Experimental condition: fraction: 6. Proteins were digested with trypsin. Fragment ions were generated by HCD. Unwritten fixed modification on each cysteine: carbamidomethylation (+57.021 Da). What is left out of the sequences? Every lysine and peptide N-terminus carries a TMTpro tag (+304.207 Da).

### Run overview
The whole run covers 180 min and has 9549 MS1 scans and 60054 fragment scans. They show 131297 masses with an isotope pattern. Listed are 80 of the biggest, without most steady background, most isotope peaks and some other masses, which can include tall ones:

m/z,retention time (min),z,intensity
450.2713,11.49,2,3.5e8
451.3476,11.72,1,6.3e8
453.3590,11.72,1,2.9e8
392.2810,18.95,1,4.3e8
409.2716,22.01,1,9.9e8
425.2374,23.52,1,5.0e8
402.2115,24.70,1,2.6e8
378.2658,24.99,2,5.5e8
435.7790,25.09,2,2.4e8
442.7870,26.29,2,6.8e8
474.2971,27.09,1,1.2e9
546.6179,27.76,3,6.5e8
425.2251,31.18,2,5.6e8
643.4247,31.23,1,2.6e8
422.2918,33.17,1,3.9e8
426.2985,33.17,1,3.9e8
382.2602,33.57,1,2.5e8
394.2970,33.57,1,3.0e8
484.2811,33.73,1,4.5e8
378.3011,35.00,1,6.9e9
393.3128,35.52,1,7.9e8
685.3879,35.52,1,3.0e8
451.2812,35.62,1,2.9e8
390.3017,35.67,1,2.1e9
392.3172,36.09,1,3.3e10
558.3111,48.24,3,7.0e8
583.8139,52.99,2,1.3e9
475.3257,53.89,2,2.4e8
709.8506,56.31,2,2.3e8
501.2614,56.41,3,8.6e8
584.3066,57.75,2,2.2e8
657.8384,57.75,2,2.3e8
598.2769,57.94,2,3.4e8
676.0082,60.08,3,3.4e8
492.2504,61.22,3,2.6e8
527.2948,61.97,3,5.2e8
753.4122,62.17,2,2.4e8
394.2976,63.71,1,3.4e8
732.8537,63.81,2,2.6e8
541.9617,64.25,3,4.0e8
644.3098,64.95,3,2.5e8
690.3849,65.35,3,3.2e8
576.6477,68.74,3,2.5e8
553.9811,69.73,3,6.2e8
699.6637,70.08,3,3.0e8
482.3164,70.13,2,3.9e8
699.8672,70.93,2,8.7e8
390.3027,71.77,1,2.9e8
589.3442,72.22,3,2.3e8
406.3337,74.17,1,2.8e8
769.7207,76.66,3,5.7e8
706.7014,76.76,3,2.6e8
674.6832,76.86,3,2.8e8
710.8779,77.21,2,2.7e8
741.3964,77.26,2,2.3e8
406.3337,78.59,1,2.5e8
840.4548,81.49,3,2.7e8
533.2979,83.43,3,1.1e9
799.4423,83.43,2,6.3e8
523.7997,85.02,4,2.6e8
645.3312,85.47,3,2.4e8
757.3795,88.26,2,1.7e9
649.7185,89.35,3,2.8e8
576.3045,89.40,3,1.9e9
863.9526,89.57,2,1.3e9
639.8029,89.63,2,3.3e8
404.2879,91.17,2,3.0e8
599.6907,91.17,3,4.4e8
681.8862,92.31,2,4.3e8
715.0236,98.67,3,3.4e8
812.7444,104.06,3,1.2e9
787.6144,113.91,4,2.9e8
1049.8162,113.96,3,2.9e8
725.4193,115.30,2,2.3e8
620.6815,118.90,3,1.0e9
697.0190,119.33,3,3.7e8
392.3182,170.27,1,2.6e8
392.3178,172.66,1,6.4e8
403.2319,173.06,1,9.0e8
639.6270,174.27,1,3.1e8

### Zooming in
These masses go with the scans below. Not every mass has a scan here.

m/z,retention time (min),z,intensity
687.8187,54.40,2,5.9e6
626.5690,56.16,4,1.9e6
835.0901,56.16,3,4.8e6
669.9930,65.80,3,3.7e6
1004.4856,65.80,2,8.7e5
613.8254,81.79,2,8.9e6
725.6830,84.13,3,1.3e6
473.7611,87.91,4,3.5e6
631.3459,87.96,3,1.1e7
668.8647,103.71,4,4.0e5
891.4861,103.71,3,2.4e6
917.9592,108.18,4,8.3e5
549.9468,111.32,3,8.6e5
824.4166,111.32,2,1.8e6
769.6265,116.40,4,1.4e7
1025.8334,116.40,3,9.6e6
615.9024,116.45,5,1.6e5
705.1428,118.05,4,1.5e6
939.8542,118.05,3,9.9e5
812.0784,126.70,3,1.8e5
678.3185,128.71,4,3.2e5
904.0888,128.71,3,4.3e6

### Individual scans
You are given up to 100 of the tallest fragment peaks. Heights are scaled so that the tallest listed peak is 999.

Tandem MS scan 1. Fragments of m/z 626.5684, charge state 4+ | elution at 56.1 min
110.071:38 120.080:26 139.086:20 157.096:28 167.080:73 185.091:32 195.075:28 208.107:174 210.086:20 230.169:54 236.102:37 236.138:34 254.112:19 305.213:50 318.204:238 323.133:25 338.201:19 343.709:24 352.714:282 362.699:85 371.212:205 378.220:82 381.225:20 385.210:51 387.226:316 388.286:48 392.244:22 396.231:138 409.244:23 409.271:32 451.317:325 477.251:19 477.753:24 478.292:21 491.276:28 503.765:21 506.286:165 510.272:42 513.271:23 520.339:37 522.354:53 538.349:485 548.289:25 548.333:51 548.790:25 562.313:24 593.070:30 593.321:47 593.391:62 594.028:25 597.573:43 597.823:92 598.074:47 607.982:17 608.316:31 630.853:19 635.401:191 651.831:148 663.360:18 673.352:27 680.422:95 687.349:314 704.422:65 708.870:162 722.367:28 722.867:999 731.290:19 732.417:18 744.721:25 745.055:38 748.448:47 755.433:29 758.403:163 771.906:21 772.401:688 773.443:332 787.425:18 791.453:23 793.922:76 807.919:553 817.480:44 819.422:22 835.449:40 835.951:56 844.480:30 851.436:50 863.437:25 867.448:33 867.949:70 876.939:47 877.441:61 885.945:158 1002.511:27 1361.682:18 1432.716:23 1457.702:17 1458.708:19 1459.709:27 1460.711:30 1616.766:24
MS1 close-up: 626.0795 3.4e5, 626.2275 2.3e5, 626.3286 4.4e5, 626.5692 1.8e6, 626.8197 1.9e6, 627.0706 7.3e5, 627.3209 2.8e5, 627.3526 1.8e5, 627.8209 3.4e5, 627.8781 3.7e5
Top candidate: GEATAERPGEAAVASS[+79.9663]PSK
Match confidence: 99%
Fragment matches: 157.096 -> PS-28 internal, 167.080 -> PS-18 internal, 185.091 -> PS internal, 305.213 -> whole tag, 318.204 -> y3^2+, 352.714 -> y4-98^2+, 396.231 -> y5-98^2+, 451.317 -> y1, 491.276 -> b2, 510.272 -> b7^2+, 520.339 -> y2-18, 538.349 -> y2, 562.313 -> b3, 635.401 -> y3, 651.831 -> b10^2+, 663.360 -> b4, 687.349 -> b11^2+, 704.422 -> y4-98, 722.867 -> b12^2+, 772.401 -> b13^2+, 791.453 -> y5-98, 807.919 -> b14^2+, 835.449 -> a6, 851.436 -> b15^2+, 863.437 -> b6, 885.945 -> b16-98^2+, 1002.511 -> b7-17

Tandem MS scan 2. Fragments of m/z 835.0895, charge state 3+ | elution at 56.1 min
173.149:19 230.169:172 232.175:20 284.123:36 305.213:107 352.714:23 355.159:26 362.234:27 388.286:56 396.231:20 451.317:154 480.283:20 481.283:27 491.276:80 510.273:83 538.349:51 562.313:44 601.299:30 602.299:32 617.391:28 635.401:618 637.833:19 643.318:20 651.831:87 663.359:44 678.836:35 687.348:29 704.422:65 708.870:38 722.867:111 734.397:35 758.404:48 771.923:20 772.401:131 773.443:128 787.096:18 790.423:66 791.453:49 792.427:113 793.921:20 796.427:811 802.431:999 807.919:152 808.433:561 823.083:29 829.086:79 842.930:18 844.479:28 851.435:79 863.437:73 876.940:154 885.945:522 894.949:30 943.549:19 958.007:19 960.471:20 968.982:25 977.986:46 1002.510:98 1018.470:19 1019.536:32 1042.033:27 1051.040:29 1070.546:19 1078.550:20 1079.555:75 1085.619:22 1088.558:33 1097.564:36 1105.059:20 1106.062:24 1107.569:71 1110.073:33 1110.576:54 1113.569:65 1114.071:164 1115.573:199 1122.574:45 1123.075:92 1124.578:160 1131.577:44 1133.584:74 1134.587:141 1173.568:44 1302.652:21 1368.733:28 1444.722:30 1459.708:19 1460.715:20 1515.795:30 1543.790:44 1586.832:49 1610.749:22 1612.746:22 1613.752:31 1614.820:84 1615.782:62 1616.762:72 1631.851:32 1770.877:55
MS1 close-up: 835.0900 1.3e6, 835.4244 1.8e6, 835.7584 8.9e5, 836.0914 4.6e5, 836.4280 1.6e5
Same neutral mass as scan 1, at another charge and at about the same time. The peaks in common include scan 1's b11^2+, b12^2+, b13^2+, b14^2+, b15^2+, y1, y2 and y3.
Top candidate: GEATAERPGEAAVASS[+79.9663]PSK
Match confidence: 99%
Fragment matches: 284.123 -> PGE internal, 305.213 -> whole tag, 352.714 -> y4-98^2+, 355.159 -> PGEA internal, 362.234 -> b1, 396.231 -> y5-98^2+, 451.317 -> y1, 481.283 -> y7-98^2+, 491.276 -> b2, 510.273 -> b7^2+, 538.349 -> y2, 562.313 -> b3, 617.391 -> y3-18, 635.401 -> y3, 643.318 -> b10-17^2+, 651.831 -> b10^2+, 663.359 -> b4, 678.836 -> b11-17^2+, 687.348 -> b11^2+, 704.422 -> y4-98, 722.867 -> b12^2+, 734.397 -> b5, 771.923 -> y13-98^2+, 772.401 -> b13^2+, 791.453 -> y5-98, 802.431 -> prec-98^3+, 807.919 -> b14^2+, 829.086 -> prec-18^3+, 842.930 -> b15-17^2+, 851.435 -> b15^2+, 863.437 -> b6, 885.945 -> b16-98^2+, 958.007 -> y17-98^2+, 960.471 -> y6, 977.986 -> b18-98^2+, 1002.510 -> b7-17, 1018.470 -> b18-17^2+, 1019.536 -> b7, 1302.652 -> b10, 1444.722 -> b12, 1515.795 -> a13, 1543.790 -> b13, 1586.832 -> a14, 1614.820 -> b14, 1770.877 -> b16-98

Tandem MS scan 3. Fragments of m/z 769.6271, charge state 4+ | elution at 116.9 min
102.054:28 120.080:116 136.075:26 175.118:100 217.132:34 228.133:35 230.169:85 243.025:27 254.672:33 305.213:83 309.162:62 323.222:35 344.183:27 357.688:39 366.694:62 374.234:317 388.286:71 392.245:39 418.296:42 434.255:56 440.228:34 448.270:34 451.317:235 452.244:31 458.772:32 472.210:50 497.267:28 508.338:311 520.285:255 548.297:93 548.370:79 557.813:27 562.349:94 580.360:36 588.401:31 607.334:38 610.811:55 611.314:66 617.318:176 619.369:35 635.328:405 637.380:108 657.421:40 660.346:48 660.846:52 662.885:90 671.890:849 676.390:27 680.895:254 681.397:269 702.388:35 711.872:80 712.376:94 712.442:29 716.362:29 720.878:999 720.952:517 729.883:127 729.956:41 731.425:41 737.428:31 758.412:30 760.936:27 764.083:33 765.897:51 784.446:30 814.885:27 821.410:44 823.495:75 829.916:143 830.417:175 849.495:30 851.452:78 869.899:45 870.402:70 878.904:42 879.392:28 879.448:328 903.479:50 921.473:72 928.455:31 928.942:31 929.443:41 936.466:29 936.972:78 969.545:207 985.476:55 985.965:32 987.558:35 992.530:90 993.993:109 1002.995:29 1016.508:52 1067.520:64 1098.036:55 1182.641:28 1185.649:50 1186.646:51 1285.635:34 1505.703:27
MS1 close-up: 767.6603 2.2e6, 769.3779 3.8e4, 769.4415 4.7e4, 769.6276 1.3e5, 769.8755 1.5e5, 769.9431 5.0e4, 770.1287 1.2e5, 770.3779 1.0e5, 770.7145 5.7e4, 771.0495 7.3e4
Top candidate: ENSPFINNVEVERES[+79.9663]YFEGK
Match confidence: 90%
Fragment matches: 102.054 -> immonium E, 120.080 -> immonium F, 136.075 -> immonium Y, 254.672 -> y2^2+, 305.213 -> whole tag, 434.255 -> b1, 451.317 -> y1, 508.338 -> y2, 548.297 -> b2, 607.334 -> a3, 617.318 -> b3-18, 619.369 -> y3-18, 635.328 -> b3, 637.380 -> y3, 784.446 -> y4, 829.916 -> y11-98^2+, 830.417 -> y11-98^2+ 13C, 851.452 -> a5, 869.899 -> y11-18^2+, 870.402 -> y11-18^2+ 13C, 878.904 -> y11^2+, 879.448 -> b5, 936.466 -> y13-98^2+, 992.530 -> b6

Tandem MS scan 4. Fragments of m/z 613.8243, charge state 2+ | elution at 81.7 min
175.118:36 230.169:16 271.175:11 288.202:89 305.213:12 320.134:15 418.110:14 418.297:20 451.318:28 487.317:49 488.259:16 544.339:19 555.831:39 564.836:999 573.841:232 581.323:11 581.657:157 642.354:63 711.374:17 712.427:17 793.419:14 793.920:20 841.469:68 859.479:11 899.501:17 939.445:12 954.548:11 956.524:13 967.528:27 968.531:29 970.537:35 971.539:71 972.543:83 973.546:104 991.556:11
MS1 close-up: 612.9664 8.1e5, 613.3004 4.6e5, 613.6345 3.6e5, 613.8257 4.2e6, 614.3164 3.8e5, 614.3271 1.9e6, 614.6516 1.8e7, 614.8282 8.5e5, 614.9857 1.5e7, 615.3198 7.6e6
Top candidate: LS[+79.9663]GPAELR
Match confidence: 99%
Fragment matches: 175.118 -> y1, 271.175 -> y2-17, 288.202 -> y2, 305.213 -> whole tag, 418.297 -> b1, 487.317 -> b2-98, 544.339 -> b3-98, 564.836 -> prec-98^2+, 642.354 -> y6, 711.374 -> y7-98, 712.427 -> b5-98, 841.469 -> b6-98, 939.445 -> b6, 954.548 -> b7-98

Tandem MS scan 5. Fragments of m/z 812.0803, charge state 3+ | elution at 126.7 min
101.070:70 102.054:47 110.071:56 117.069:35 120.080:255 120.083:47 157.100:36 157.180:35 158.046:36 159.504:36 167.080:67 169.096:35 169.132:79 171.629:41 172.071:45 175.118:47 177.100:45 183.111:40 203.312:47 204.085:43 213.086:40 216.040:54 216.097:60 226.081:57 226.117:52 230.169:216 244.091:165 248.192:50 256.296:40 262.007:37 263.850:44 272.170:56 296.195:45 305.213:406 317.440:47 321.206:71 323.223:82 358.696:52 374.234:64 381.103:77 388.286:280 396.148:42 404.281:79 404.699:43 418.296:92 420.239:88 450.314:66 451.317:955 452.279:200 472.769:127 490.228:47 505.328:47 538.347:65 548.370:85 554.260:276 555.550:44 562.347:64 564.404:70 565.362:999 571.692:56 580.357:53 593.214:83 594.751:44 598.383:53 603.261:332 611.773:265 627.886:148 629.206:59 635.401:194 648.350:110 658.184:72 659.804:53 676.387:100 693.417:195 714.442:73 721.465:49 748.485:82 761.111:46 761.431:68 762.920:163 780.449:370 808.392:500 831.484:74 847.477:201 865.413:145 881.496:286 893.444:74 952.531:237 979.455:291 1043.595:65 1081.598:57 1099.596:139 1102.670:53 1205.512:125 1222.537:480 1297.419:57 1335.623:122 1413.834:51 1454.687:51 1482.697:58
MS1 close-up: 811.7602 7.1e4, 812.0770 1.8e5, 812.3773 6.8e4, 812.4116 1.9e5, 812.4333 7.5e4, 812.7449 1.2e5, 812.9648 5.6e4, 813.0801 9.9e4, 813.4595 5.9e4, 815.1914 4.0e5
Top candidate: FIY[+79.9663]GNQDLFATSQNK
Match confidence: 99%
Fragment matches: 101.070 -> immonium Q, 120.080 -> immonium F, 172.071 -> GN internal, 216.040 -> immonium Y(ph), 216.097 -> SQ internal, 244.091 -> QD internal, 305.213 -> whole tag, 451.317 -> y1, 452.279 -> b1, 565.362 -> b2, 676.387 -> y3-17, 693.417 -> y3, 780.449 -> y4, 808.392 -> b3, 865.413 -> b4, 881.496 -> y5, 952.531 -> y6, 979.455 -> b5, 1081.598 -> y7-18, 1099.596 -> y7, 1205.512 -> b7-17, 1222.537 -> b7, 1335.623 -> b8, 1454.687 -> a9, 1482.697 -> b9

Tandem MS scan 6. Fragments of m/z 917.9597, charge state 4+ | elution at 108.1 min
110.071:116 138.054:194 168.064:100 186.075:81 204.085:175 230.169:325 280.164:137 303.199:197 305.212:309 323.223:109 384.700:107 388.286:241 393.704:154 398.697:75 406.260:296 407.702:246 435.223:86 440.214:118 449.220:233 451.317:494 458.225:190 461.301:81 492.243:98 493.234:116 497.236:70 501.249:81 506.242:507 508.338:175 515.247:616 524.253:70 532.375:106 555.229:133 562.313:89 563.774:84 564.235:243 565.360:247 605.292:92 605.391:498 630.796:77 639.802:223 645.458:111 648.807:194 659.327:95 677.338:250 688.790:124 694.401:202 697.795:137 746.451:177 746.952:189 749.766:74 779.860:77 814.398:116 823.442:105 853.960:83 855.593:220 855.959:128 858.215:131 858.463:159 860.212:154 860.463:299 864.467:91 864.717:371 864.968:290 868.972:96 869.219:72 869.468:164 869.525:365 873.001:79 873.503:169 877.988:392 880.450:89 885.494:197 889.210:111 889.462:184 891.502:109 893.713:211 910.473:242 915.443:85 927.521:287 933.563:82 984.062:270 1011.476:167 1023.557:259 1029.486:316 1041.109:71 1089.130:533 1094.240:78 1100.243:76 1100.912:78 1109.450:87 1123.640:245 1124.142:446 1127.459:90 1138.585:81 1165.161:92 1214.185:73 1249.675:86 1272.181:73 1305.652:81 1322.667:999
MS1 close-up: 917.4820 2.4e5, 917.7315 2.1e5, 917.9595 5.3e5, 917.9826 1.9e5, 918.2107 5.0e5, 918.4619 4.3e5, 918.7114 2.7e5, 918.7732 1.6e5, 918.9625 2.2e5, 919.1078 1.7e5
Top candidate: TSS[+79.9663]DHTNPTS[+79.9663]PLLVKPSDLSEENK
Match confidence: 55%
Competing matches: TS[+79.9663]SDHTNPTS[+79.9663]PLLVKPSDLSEENK (40%)
The fragments leave the site open.
Fragment matches, assuming the first: 110.071 -> immonium H, 305.212 -> whole tag, 406.260 -> b1, 407.702 -> b5-98^2+, 451.317 -> y1, 458.225 -> b6-98^2+, 515.247 -> b7-98^2+, 532.375 -> VK internal, 555.229 -> b7-18^2+, 562.313 -> b3-98, 563.774 -> b8-98^2+, 564.235 -> b7^2+, 565.360 -> y2, 645.458 -> LVK internal, 677.338 -> b4-98, 694.401 -> y3, 697.795 -> b10-98^2+, 814.398 -> b5-98, 823.442 -> y4, 855.593 -> PLLVK internal, 869.468 -> y10-17^2+, 877.988 -> y10^2+, 910.473 -> y5, 915.443 -> b6-98, 927.521 -> y11^2+, 984.062 -> y12^2+, 1023.557 -> y6, 1029.486 -> b7-98, 1089.130 -> y14^2+, 1109.450 -> b7-18, 1123.640 -> y15-98^2+, 1124.142 -> y15-98^2+ 13C, 1127.459 -> b7, 1138.585 -> y7, 1305.652 -> y9-17, 1322.667 -> y9

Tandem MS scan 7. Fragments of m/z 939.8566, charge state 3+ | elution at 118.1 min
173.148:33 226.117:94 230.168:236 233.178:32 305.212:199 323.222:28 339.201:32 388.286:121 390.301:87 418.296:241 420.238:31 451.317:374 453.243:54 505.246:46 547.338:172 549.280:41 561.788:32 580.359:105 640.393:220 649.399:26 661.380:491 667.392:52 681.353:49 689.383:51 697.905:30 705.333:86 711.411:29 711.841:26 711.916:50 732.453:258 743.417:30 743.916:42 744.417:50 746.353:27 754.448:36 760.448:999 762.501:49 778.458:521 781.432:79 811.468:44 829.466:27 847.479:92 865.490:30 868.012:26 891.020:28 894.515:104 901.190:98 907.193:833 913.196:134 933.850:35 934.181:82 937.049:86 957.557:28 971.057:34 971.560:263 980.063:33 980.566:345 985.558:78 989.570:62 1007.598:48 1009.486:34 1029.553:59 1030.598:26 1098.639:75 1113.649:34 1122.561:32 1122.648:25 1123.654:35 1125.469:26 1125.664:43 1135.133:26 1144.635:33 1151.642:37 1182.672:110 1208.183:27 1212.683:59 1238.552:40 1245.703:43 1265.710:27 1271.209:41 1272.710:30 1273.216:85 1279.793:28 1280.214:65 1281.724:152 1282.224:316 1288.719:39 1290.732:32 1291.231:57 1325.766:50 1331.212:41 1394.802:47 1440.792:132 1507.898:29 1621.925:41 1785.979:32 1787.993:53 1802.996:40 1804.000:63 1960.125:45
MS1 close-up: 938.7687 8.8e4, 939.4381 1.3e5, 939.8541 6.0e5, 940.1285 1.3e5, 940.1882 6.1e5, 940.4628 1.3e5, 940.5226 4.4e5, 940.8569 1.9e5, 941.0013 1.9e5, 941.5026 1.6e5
Top candidate: LENVPQLNLDKS[+79.9663]PTEK
Match confidence: 99%
Fragment matches: 226.117 -> PQ internal, 305.212 -> whole tag, 339.201 -> PQL internal, 390.301 -> a1, 418.296 -> b1, 451.317 -> y1, 453.243 -> PQLN internal, 547.338 -> b2, 580.359 -> y2, 640.393 -> y6-98^2+, 661.380 -> b3, 681.353 -> PQLNLD internal, 689.383 -> y6^2+, 697.905 -> y7-98^2+, 732.453 -> a4, 743.417 -> b4-17, 754.448 -> y8-98^2+, 760.448 -> b4, 778.458 -> y4, 811.468 -> y9-98^2+, 847.479 -> y5-98, 868.012 -> y10-98^2+, 907.193 -> prec-98^3+, 933.850 -> prec-18^3+, 934.181 -> prec-17^3+, 937.049 -> b11^2+, 957.557 -> a6, 971.560 -> b12-98^2+, 980.566 -> y12-98^2+, 985.558 -> b6, 1029.553 -> y12^2+, 1098.639 -> b7, 1135.133 -> b15-98^2+, 1151.642 -> y15-98^2+, 1212.683 -> b8, 1325.766 -> b9, 1394.802 -> y7-98, 1440.792 -> b10, 1507.898 -> y8-98, 1621.925 -> y9-98, 1960.125 -> y12-98

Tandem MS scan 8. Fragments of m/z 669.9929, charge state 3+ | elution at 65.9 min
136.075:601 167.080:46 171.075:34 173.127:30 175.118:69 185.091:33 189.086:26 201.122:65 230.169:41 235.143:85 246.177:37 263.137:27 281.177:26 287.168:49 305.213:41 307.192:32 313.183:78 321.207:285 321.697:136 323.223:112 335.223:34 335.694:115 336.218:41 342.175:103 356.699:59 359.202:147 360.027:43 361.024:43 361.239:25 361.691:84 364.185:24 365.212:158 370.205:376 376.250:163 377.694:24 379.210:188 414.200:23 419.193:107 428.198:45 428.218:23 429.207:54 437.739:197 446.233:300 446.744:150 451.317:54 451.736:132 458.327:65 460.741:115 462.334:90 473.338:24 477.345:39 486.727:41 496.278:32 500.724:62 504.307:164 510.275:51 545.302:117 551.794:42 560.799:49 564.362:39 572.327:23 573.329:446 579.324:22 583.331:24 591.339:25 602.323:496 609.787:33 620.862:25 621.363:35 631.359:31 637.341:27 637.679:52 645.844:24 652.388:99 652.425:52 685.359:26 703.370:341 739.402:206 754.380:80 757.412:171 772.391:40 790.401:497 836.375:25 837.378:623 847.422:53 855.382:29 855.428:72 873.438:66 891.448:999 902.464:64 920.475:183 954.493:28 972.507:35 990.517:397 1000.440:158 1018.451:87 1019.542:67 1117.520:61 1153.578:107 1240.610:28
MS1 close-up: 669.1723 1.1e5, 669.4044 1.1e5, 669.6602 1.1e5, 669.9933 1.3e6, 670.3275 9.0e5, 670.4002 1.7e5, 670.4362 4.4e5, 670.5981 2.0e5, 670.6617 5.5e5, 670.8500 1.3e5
Top candidate: AQS[+79.9663]PSYVTSTGVSPSR
Match confidence: 99%
Fragment matches: 136.075 -> immonium Y, 167.080 -> PS-18 internal, 171.075 -> TS-18 internal, 173.127 -> VT-28 internal, 175.118 -> y1, 185.091 -> PS internal, 189.086 -> TS internal, 201.122 -> VT internal, 235.143 -> YV-28 internal, 263.137 -> YV internal, 305.213 -> whole tag, 342.175 -> y3-17, 359.202 -> y3, 364.185 -> YVT internal, 376.250 -> b1, 428.218 -> y4-18, 429.207 -> y4-17, 446.233 -> y4, 504.307 -> b2, 545.302 -> y5, 573.329 -> b3-98, 602.323 -> y6, 685.359 -> y7-18, 703.370 -> y7, 757.412 -> b5-98, 772.391 -> y8-18, 790.401 -> y8, 837.378 -> b5-18, 855.382 -> b5, 873.438 -> y9-18, 891.448 -> y9, 920.475 -> b6-98, 972.507 -> y10-18, 990.517 -> y10, 1000.440 -> b6-18, 1018.451 -> b6, 1019.542 -> b7-98, 1117.520 -> b7, 1153.578 -> y11, 1240.610 -> y12

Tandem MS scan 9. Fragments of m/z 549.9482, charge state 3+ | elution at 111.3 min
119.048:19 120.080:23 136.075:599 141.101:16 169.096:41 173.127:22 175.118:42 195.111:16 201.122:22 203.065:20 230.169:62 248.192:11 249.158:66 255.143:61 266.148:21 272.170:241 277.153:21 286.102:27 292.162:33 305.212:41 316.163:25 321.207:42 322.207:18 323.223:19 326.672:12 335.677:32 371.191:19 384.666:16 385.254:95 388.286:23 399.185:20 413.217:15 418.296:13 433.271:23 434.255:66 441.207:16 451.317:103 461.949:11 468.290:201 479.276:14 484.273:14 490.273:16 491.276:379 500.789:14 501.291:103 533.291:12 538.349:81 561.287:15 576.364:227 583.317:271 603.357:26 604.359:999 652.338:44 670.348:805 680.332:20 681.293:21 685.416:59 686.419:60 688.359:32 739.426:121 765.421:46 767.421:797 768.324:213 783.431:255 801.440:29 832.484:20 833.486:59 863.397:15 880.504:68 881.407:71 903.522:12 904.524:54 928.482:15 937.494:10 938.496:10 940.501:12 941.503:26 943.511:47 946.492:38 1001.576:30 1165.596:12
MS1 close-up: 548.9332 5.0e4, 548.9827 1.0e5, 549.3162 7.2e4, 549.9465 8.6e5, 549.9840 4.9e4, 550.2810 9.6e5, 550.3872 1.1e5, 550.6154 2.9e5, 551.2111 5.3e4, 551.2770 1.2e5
Top candidate: EGLYLSDT[+79.9663]LPR
Match confidence: 99%
Fragment matches: 136.075 -> immonium Y, 173.127 -> LS-28 internal, 175.118 -> y1, 201.122 -> LS internal, 203.065 -> SD internal, 249.158 -> LY-28 internal, 255.143 -> y2-17, 272.170 -> y2, 277.153 -> LY internal, 292.162 -> y5-98^2+, 305.212 -> whole tag, 335.677 -> y6-98^2+, 384.666 -> y6^2+, 385.254 -> y3, 434.255 -> b1, 441.207 -> y7^2+, 468.290 -> y4-98, 491.276 -> b2, 576.364 -> a3, 583.317 -> y5-98, 604.359 -> b3, 670.348 -> y6-98, 681.293 -> y5, 739.426 -> a4, 767.421 -> b4, 768.324 -> y6, 783.431 -> y7-98, 863.397 -> y7-18, 880.504 -> b5, 881.407 -> y7, 946.492 -> y8-98, 1165.596 -> b8-98

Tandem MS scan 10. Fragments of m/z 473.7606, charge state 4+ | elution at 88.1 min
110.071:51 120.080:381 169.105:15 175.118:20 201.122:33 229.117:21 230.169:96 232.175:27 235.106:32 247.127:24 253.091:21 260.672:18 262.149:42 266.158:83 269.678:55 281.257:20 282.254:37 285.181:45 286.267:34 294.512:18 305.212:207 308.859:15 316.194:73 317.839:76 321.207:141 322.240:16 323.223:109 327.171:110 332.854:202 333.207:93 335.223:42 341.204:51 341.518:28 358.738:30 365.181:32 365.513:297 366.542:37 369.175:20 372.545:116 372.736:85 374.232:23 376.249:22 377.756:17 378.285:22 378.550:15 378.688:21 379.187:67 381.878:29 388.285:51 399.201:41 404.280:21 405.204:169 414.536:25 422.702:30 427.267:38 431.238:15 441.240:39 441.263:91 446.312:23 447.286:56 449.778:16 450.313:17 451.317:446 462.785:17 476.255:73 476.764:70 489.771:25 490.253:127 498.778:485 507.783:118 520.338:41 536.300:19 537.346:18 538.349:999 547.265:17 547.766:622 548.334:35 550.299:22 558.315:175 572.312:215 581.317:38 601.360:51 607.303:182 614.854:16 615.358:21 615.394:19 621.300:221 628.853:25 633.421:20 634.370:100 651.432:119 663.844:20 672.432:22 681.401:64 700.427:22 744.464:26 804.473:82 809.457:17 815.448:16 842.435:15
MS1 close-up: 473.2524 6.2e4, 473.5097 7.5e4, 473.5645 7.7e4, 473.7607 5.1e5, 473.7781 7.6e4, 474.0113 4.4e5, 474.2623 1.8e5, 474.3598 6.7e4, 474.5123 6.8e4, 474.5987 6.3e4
Top candidate: RTS[+79.9663]IHDFLSK
Match confidence: 70%
Competing matches: RT[+79.9663]SIHDFLSK (30%)
The fragments leave the site open.
Fragment matches, assuming the first: 110.071 -> immonium H, 120.080 -> immonium F, 201.122 -> LS internal, 253.091 -> HD internal, 260.672 -> y2-18^2+, 269.678 -> y2^2+, 305.212 -> whole tag, 316.194 -> b3-98^2+, 327.171 -> b5^3+, 365.181 -> b3^2+, 365.513 -> b6^3+, 372.736 -> b4-98^2+, 414.536 -> b7^3+, 441.263 -> b5-98^2+, 451.317 -> y1, 490.253 -> b5^2+, 498.778 -> b6-98^2+, 520.338 -> y2-18, 538.349 -> y2, 547.766 -> b6^2+, 572.312 -> b7-98^2+, 621.300 -> b7^2+, 628.853 -> b8-98^2+, 633.421 -> y3-18, 651.432 -> y3, 744.464 -> b4-98, 842.435 -> b4

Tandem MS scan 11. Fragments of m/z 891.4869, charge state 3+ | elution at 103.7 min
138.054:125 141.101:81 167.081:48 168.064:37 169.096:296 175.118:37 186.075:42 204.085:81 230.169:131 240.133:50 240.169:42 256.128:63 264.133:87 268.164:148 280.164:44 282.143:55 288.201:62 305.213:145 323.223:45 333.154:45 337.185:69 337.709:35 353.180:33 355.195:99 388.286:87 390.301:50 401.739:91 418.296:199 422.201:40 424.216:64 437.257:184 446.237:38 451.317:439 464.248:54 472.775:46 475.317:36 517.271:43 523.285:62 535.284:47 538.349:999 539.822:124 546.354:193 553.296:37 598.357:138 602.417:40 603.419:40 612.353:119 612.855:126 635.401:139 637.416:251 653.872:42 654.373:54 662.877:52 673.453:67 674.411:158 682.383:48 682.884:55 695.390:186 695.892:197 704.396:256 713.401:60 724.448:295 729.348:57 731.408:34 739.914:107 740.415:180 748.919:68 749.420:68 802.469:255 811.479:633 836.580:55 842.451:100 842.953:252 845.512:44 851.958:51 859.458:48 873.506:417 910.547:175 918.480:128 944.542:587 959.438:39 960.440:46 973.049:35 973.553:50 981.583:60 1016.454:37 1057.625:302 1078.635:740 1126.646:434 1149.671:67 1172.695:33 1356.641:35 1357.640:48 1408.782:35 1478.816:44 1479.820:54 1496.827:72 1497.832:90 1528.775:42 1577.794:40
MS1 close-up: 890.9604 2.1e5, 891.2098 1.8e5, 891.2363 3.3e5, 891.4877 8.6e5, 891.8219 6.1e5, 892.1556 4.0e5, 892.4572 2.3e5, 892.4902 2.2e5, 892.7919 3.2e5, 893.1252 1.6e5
Top candidate: LQQQAALS[+79.9663]PTTAPAVSSVSK
Match confidence: 98%
Fragment matches: 141.101 -> AP-28 internal, 169.096 -> AP internal, 240.133 -> APA internal, 268.164 -> PAV internal, 305.213 -> whole tag, 355.195 -> PAVS internal, 390.301 -> a1, 418.296 -> b1, 451.317 -> y1, 538.349 -> y2, 539.822 -> y8^2+, 546.354 -> b2, 637.416 -> y3, 674.411 -> b3, 724.448 -> y4, 802.469 -> b4, 811.479 -> y5, 845.512 -> a5, 873.506 -> b5, 910.547 -> y6, 944.542 -> b6, 981.583 -> y7, 1057.625 -> b7, 1078.635 -> y8, 1126.646 -> b8-98, 1149.671 -> y9, 1496.827 -> b12-98, 1497.832 -> b12-98 13C

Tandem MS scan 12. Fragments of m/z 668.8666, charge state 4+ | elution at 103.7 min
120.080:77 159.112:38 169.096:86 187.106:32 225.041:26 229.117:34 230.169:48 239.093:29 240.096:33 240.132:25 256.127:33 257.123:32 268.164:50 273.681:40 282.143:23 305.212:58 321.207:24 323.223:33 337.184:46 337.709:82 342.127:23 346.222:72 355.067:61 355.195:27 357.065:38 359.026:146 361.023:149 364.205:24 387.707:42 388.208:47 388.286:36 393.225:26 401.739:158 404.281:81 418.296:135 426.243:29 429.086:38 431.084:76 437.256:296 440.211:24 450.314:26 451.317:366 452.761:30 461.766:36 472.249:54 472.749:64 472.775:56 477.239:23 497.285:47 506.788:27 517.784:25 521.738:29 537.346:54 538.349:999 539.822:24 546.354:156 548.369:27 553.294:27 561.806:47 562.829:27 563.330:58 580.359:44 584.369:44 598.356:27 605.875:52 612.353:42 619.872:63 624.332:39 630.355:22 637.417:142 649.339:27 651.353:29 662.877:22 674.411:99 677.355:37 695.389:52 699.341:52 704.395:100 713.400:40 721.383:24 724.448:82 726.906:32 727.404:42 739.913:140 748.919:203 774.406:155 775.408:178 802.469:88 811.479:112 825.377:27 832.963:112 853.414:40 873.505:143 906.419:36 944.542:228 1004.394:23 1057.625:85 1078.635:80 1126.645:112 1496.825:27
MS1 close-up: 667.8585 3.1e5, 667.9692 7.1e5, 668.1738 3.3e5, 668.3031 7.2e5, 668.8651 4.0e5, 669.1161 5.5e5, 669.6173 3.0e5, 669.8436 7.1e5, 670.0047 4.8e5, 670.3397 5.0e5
The same neutral mass as scan 11, at another charge and at about the same time. Recurring here: scan 11's b7, y1, y2, y3, y4, y5, y8 and y8^2+.
Top candidate: LQQQAALS[+79.9663]PTTAPAVSSVSK
Match confidence: 98%
Fragment matches: 240.132 -> APA internal, 268.164 -> PAV internal, 305.212 -> whole tag, 355.195 -> PAVS internal, 418.296 -> b1, 451.317 -> y1, 538.349 -> y2, 539.822 -> y8^2+, 546.354 -> b2, 637.417 -> y3, 674.411 -> b3, 724.448 -> y4, 802.469 -> b4, 811.479 -> y5, 873.505 -> b5, 944.542 -> b6, 1057.625 -> b7, 1078.635 -> y8, 1126.645 -> b8-98, 1496.825 -> b12-98

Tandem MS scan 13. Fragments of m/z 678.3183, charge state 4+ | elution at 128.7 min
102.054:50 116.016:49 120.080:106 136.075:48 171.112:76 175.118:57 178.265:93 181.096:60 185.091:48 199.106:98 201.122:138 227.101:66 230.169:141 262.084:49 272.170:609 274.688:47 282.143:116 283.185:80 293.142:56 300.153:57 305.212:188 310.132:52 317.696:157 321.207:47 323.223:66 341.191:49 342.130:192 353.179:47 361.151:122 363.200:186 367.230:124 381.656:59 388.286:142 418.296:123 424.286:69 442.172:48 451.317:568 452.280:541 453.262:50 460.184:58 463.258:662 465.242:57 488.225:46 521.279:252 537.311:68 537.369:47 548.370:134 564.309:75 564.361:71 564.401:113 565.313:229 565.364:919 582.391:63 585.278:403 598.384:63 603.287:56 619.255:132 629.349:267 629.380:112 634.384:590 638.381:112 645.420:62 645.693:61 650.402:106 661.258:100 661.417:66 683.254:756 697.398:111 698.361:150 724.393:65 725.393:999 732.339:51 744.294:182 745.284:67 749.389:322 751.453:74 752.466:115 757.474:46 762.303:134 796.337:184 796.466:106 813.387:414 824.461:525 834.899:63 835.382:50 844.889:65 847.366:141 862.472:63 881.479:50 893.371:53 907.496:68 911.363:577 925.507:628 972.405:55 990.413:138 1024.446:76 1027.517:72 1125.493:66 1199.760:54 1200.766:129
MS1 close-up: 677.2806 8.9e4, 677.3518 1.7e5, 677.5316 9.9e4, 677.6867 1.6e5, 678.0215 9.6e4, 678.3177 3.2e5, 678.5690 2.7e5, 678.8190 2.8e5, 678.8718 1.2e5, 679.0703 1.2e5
Top candidate: FICVTPTTCSNTIDLPM[+15.9949]S[+79.9663]PR
Match confidence: 99%
Fragment matches: 120.080 -> immonium F, 171.112 -> TP-28 internal, 175.118 -> y1, 181.096 -> TP-18 internal, 199.106 -> TP internal, 201.122 -> VT internal, 262.084 -> TC internal, 272.170 -> y2, 282.143 -> TPT-18 internal, 293.142 -> y5-98^2+, 300.153 -> TPT internal, 305.212 -> whole tag, 310.132 -> y5-64^2+, 341.191 -> y3-98, 342.130 -> y5^2+, 361.151 -> CVT internal, 424.286 -> a1, 452.280 -> b1, 460.184 -> PTTC internal, 488.225 -> y4-98, 537.369 -> a2, 565.364 -> b2, 585.278 -> y5-98, 619.255 -> y5-64, 661.258 -> PTTCSN internal, 683.254 -> y5, 697.398 -> a3, 698.361 -> y6-98, 725.393 -> b3, 732.339 -> y6-64, 796.337 -> y6, 796.466 -> a4, 813.387 -> y7-98, 824.461 -> b4, 847.366 -> y7-64, 893.371 -> y15^2+, 907.496 -> b5-18, 911.363 -> y7, 925.507 -> b5, 1024.446 -> y8, 1027.517 -> y9-98, 1125.493 -> y9

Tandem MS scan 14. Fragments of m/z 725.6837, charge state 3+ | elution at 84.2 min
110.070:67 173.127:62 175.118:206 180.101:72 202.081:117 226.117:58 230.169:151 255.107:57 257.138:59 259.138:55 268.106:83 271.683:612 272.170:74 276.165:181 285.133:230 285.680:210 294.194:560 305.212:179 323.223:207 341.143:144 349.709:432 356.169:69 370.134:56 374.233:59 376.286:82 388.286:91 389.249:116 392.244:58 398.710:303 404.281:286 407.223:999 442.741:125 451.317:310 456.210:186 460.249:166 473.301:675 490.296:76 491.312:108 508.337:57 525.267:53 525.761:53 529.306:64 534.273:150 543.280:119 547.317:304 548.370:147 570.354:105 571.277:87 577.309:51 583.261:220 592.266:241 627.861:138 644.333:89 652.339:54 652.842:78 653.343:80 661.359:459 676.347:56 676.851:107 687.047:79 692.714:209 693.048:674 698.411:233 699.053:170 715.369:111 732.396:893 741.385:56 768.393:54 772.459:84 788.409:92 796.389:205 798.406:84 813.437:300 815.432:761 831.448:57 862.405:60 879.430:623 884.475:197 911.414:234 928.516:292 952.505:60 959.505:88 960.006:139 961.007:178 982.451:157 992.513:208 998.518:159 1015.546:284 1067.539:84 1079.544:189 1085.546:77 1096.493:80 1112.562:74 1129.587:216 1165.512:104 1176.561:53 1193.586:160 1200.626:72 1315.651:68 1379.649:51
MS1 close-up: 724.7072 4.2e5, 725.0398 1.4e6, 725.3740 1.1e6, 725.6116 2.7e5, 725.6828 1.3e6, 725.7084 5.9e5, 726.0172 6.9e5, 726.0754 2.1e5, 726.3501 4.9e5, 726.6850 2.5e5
Top candidate: VS[+79.9663]PQDANSLM[+15.9949]ANGTLTR
Match confidence: 98%
Fragment matches: 175.118 -> y1, 259.138 -> y2-17, 276.165 -> y2, 305.212 -> whole tag, 341.143 -> PQD internal, 376.286 -> a1, 389.249 -> y3, 404.281 -> b1, 473.301 -> b2-98, 490.296 -> y4, 529.306 -> y5-18, 543.280 -> a2, 547.317 -> y5, 570.354 -> b3-98, 571.277 -> b2, 644.333 -> y6-17, 661.359 -> y6, 698.411 -> b4-98, 715.369 -> y7-17, 732.396 -> y7, 768.393 -> a4, 796.389 -> b4, 813.437 -> b5-98, 815.432 -> y8-64, 862.405 -> y8-17, 879.430 -> y8, 884.475 -> b6-98, 911.414 -> b5, 928.516 -> y9-64, 982.451 -> b6, 992.513 -> y9, 998.518 -> b7-98, 1015.546 -> y10-64, 1079.544 -> y10, 1085.546 -> b8-98, 1096.493 -> b7, 1129.587 -> y11-64, 1165.512 -> b8-18, 1176.561 -> y11-17, 1193.586 -> y11, 1200.626 -> y12-64, 1315.651 -> y13-64, 1379.649 -> y13

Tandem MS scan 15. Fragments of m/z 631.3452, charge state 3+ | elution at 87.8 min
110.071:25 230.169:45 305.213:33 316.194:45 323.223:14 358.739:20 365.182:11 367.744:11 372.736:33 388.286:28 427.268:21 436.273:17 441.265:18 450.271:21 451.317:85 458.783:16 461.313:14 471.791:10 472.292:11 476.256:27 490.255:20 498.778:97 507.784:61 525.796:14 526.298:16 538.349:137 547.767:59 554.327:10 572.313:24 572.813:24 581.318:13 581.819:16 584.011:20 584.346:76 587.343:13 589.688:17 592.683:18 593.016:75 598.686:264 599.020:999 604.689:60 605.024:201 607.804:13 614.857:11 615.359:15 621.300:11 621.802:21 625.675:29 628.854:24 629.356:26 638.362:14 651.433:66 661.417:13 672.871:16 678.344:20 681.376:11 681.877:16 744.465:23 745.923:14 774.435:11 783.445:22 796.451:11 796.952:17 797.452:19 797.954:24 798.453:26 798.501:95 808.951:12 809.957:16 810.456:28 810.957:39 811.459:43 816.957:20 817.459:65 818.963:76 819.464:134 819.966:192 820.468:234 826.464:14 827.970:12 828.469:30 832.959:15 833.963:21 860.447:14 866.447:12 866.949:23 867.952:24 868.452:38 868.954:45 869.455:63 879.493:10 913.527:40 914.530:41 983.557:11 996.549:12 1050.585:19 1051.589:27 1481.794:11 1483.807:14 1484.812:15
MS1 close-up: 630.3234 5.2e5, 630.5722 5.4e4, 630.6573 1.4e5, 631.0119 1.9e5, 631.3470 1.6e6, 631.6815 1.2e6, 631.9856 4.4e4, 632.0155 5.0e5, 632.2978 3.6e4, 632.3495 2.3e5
Top candidate: RTS[+79.9663]IHDFLSK
Match confidence: 55%
Competing matches: RT[+79.9663]SIHDFLSK (40%)
The fragments leave the site open.
Fragment matches, assuming the first: 110.071 -> immonium H, 305.213 -> whole tag, 316.194 -> b3-98^2+, 365.182 -> b3^2+, 372.736 -> b4-98^2+, 441.265 -> b5-98^2+, 451.317 -> y1, 461.313 -> b1, 490.255 -> b5^2+, 498.778 -> b6-98^2+, 525.796 -> y6^2+, 526.298 -> y6^2+ 13C, 538.349 -> y2, 547.767 -> b6^2+, 572.313 -> b7-98^2+, 572.813 -> b7-98^2+ 13C, 598.686 -> prec-98^3+, 621.300 -> b7^2+, 625.675 -> prec-17^3+, 628.854 -> b8-98^2+, 629.356 -> b8-98^2+ 13C, 651.433 -> y3, 744.465 -> b4-98, 798.501 -> y4, 913.527 -> y5, 914.530 -> y5 13C, 996.549 -> b6-98, 1050.585 -> y6

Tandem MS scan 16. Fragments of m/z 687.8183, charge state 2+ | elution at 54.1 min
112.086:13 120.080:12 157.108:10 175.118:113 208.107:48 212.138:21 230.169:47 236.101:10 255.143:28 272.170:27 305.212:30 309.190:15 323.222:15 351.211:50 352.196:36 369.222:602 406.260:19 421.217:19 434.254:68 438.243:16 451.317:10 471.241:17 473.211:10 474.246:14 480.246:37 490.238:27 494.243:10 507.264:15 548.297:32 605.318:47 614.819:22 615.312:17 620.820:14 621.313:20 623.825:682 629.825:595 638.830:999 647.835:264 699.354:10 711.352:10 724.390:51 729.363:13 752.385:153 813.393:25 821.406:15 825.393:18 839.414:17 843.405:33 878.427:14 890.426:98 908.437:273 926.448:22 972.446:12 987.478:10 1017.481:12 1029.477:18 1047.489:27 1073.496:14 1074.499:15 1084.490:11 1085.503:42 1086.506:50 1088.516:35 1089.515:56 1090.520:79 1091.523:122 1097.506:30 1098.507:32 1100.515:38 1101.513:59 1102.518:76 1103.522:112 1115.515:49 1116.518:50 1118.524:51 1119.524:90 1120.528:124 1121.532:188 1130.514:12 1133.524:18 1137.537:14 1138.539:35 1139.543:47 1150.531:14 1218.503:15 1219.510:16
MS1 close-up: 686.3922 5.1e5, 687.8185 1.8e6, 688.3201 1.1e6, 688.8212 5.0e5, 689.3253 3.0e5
Top candidate: ENGFSS[+79.9663]PPR
Match confidence: 99%
Fragment matches: 112.086 -> immonium R-17, 120.080 -> immonium F, 157.108 -> y1-18, 175.118 -> y1, 255.143 -> y2-17, 272.170 -> y2, 305.212 -> whole tag, 351.211 -> y3-18, 352.196 -> y3-17, 369.222 -> y3, 406.260 -> a1, 434.254 -> b1, 438.243 -> y4-98, 548.297 -> b2, 605.318 -> b3, 638.830 -> prec-98^2+, 724.390 -> a4, 729.363 -> y7-98, 752.385 -> b4, 821.406 -> b5-18, 839.414 -> b5, 843.405 -> y8-98, 908.437 -> b6-98

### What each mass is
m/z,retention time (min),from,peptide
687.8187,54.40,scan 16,ENGFSS[+79.9663]PPR
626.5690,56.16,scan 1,GEATAERPGEAAVASS[+79.9663]PSK
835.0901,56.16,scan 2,GEATAERPGEAAVASS[+79.9663]PSK
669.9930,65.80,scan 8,AQS[+79.9663]PSYVTSTGVSPSR
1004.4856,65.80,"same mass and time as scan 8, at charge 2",AQS[+79.9663]PSYVTSTGVSPSR
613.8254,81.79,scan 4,LS[+79.9663]GPAELR
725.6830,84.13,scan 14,VS[+79.9663]PQDANSLM[+15.9949]ANGTLTR
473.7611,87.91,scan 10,RTS[+79.9663]IHDFLSK (site uncertain)
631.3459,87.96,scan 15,RTS[+79.9663]IHDFLSK (site uncertain)
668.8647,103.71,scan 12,LQQQAALS[+79.9663]PTTAPAVSSVSK
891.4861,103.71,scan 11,LQQQAALS[+79.9663]PTTAPAVSSVSK
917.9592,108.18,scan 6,TSS[+79.9663]DHTNPTS[+79.9663]PLLVKPSDLSEENK (site uncertain)
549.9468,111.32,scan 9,EGLYLSDT[+79.9663]LPR
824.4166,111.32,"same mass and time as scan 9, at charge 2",EGLYLSDT[+79.9663]LPR
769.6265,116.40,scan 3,ENSPFINNVEVERES[+79.9663]YFEGK
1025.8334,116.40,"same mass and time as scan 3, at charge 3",ENSPFINNVEVERES[+79.9663]YFEGK
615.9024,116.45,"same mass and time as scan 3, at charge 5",ENSPFINNVEVERES[+79.9663]YFEGK
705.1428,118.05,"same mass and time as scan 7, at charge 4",LENVPQLNLDKS[+79.9663]PTEK
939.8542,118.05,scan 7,LENVPQLNLDKS[+79.9663]PTEK
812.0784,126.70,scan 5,FIY[+79.9663]GNQDLFATSQNK
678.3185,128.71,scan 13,FICVTPTTCSNTIDLPM[+15.9949]S[+79.9663]PR
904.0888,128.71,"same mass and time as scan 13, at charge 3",FICVTPTTCSNTIDLPM[+15.9949]S[+79.9663]PR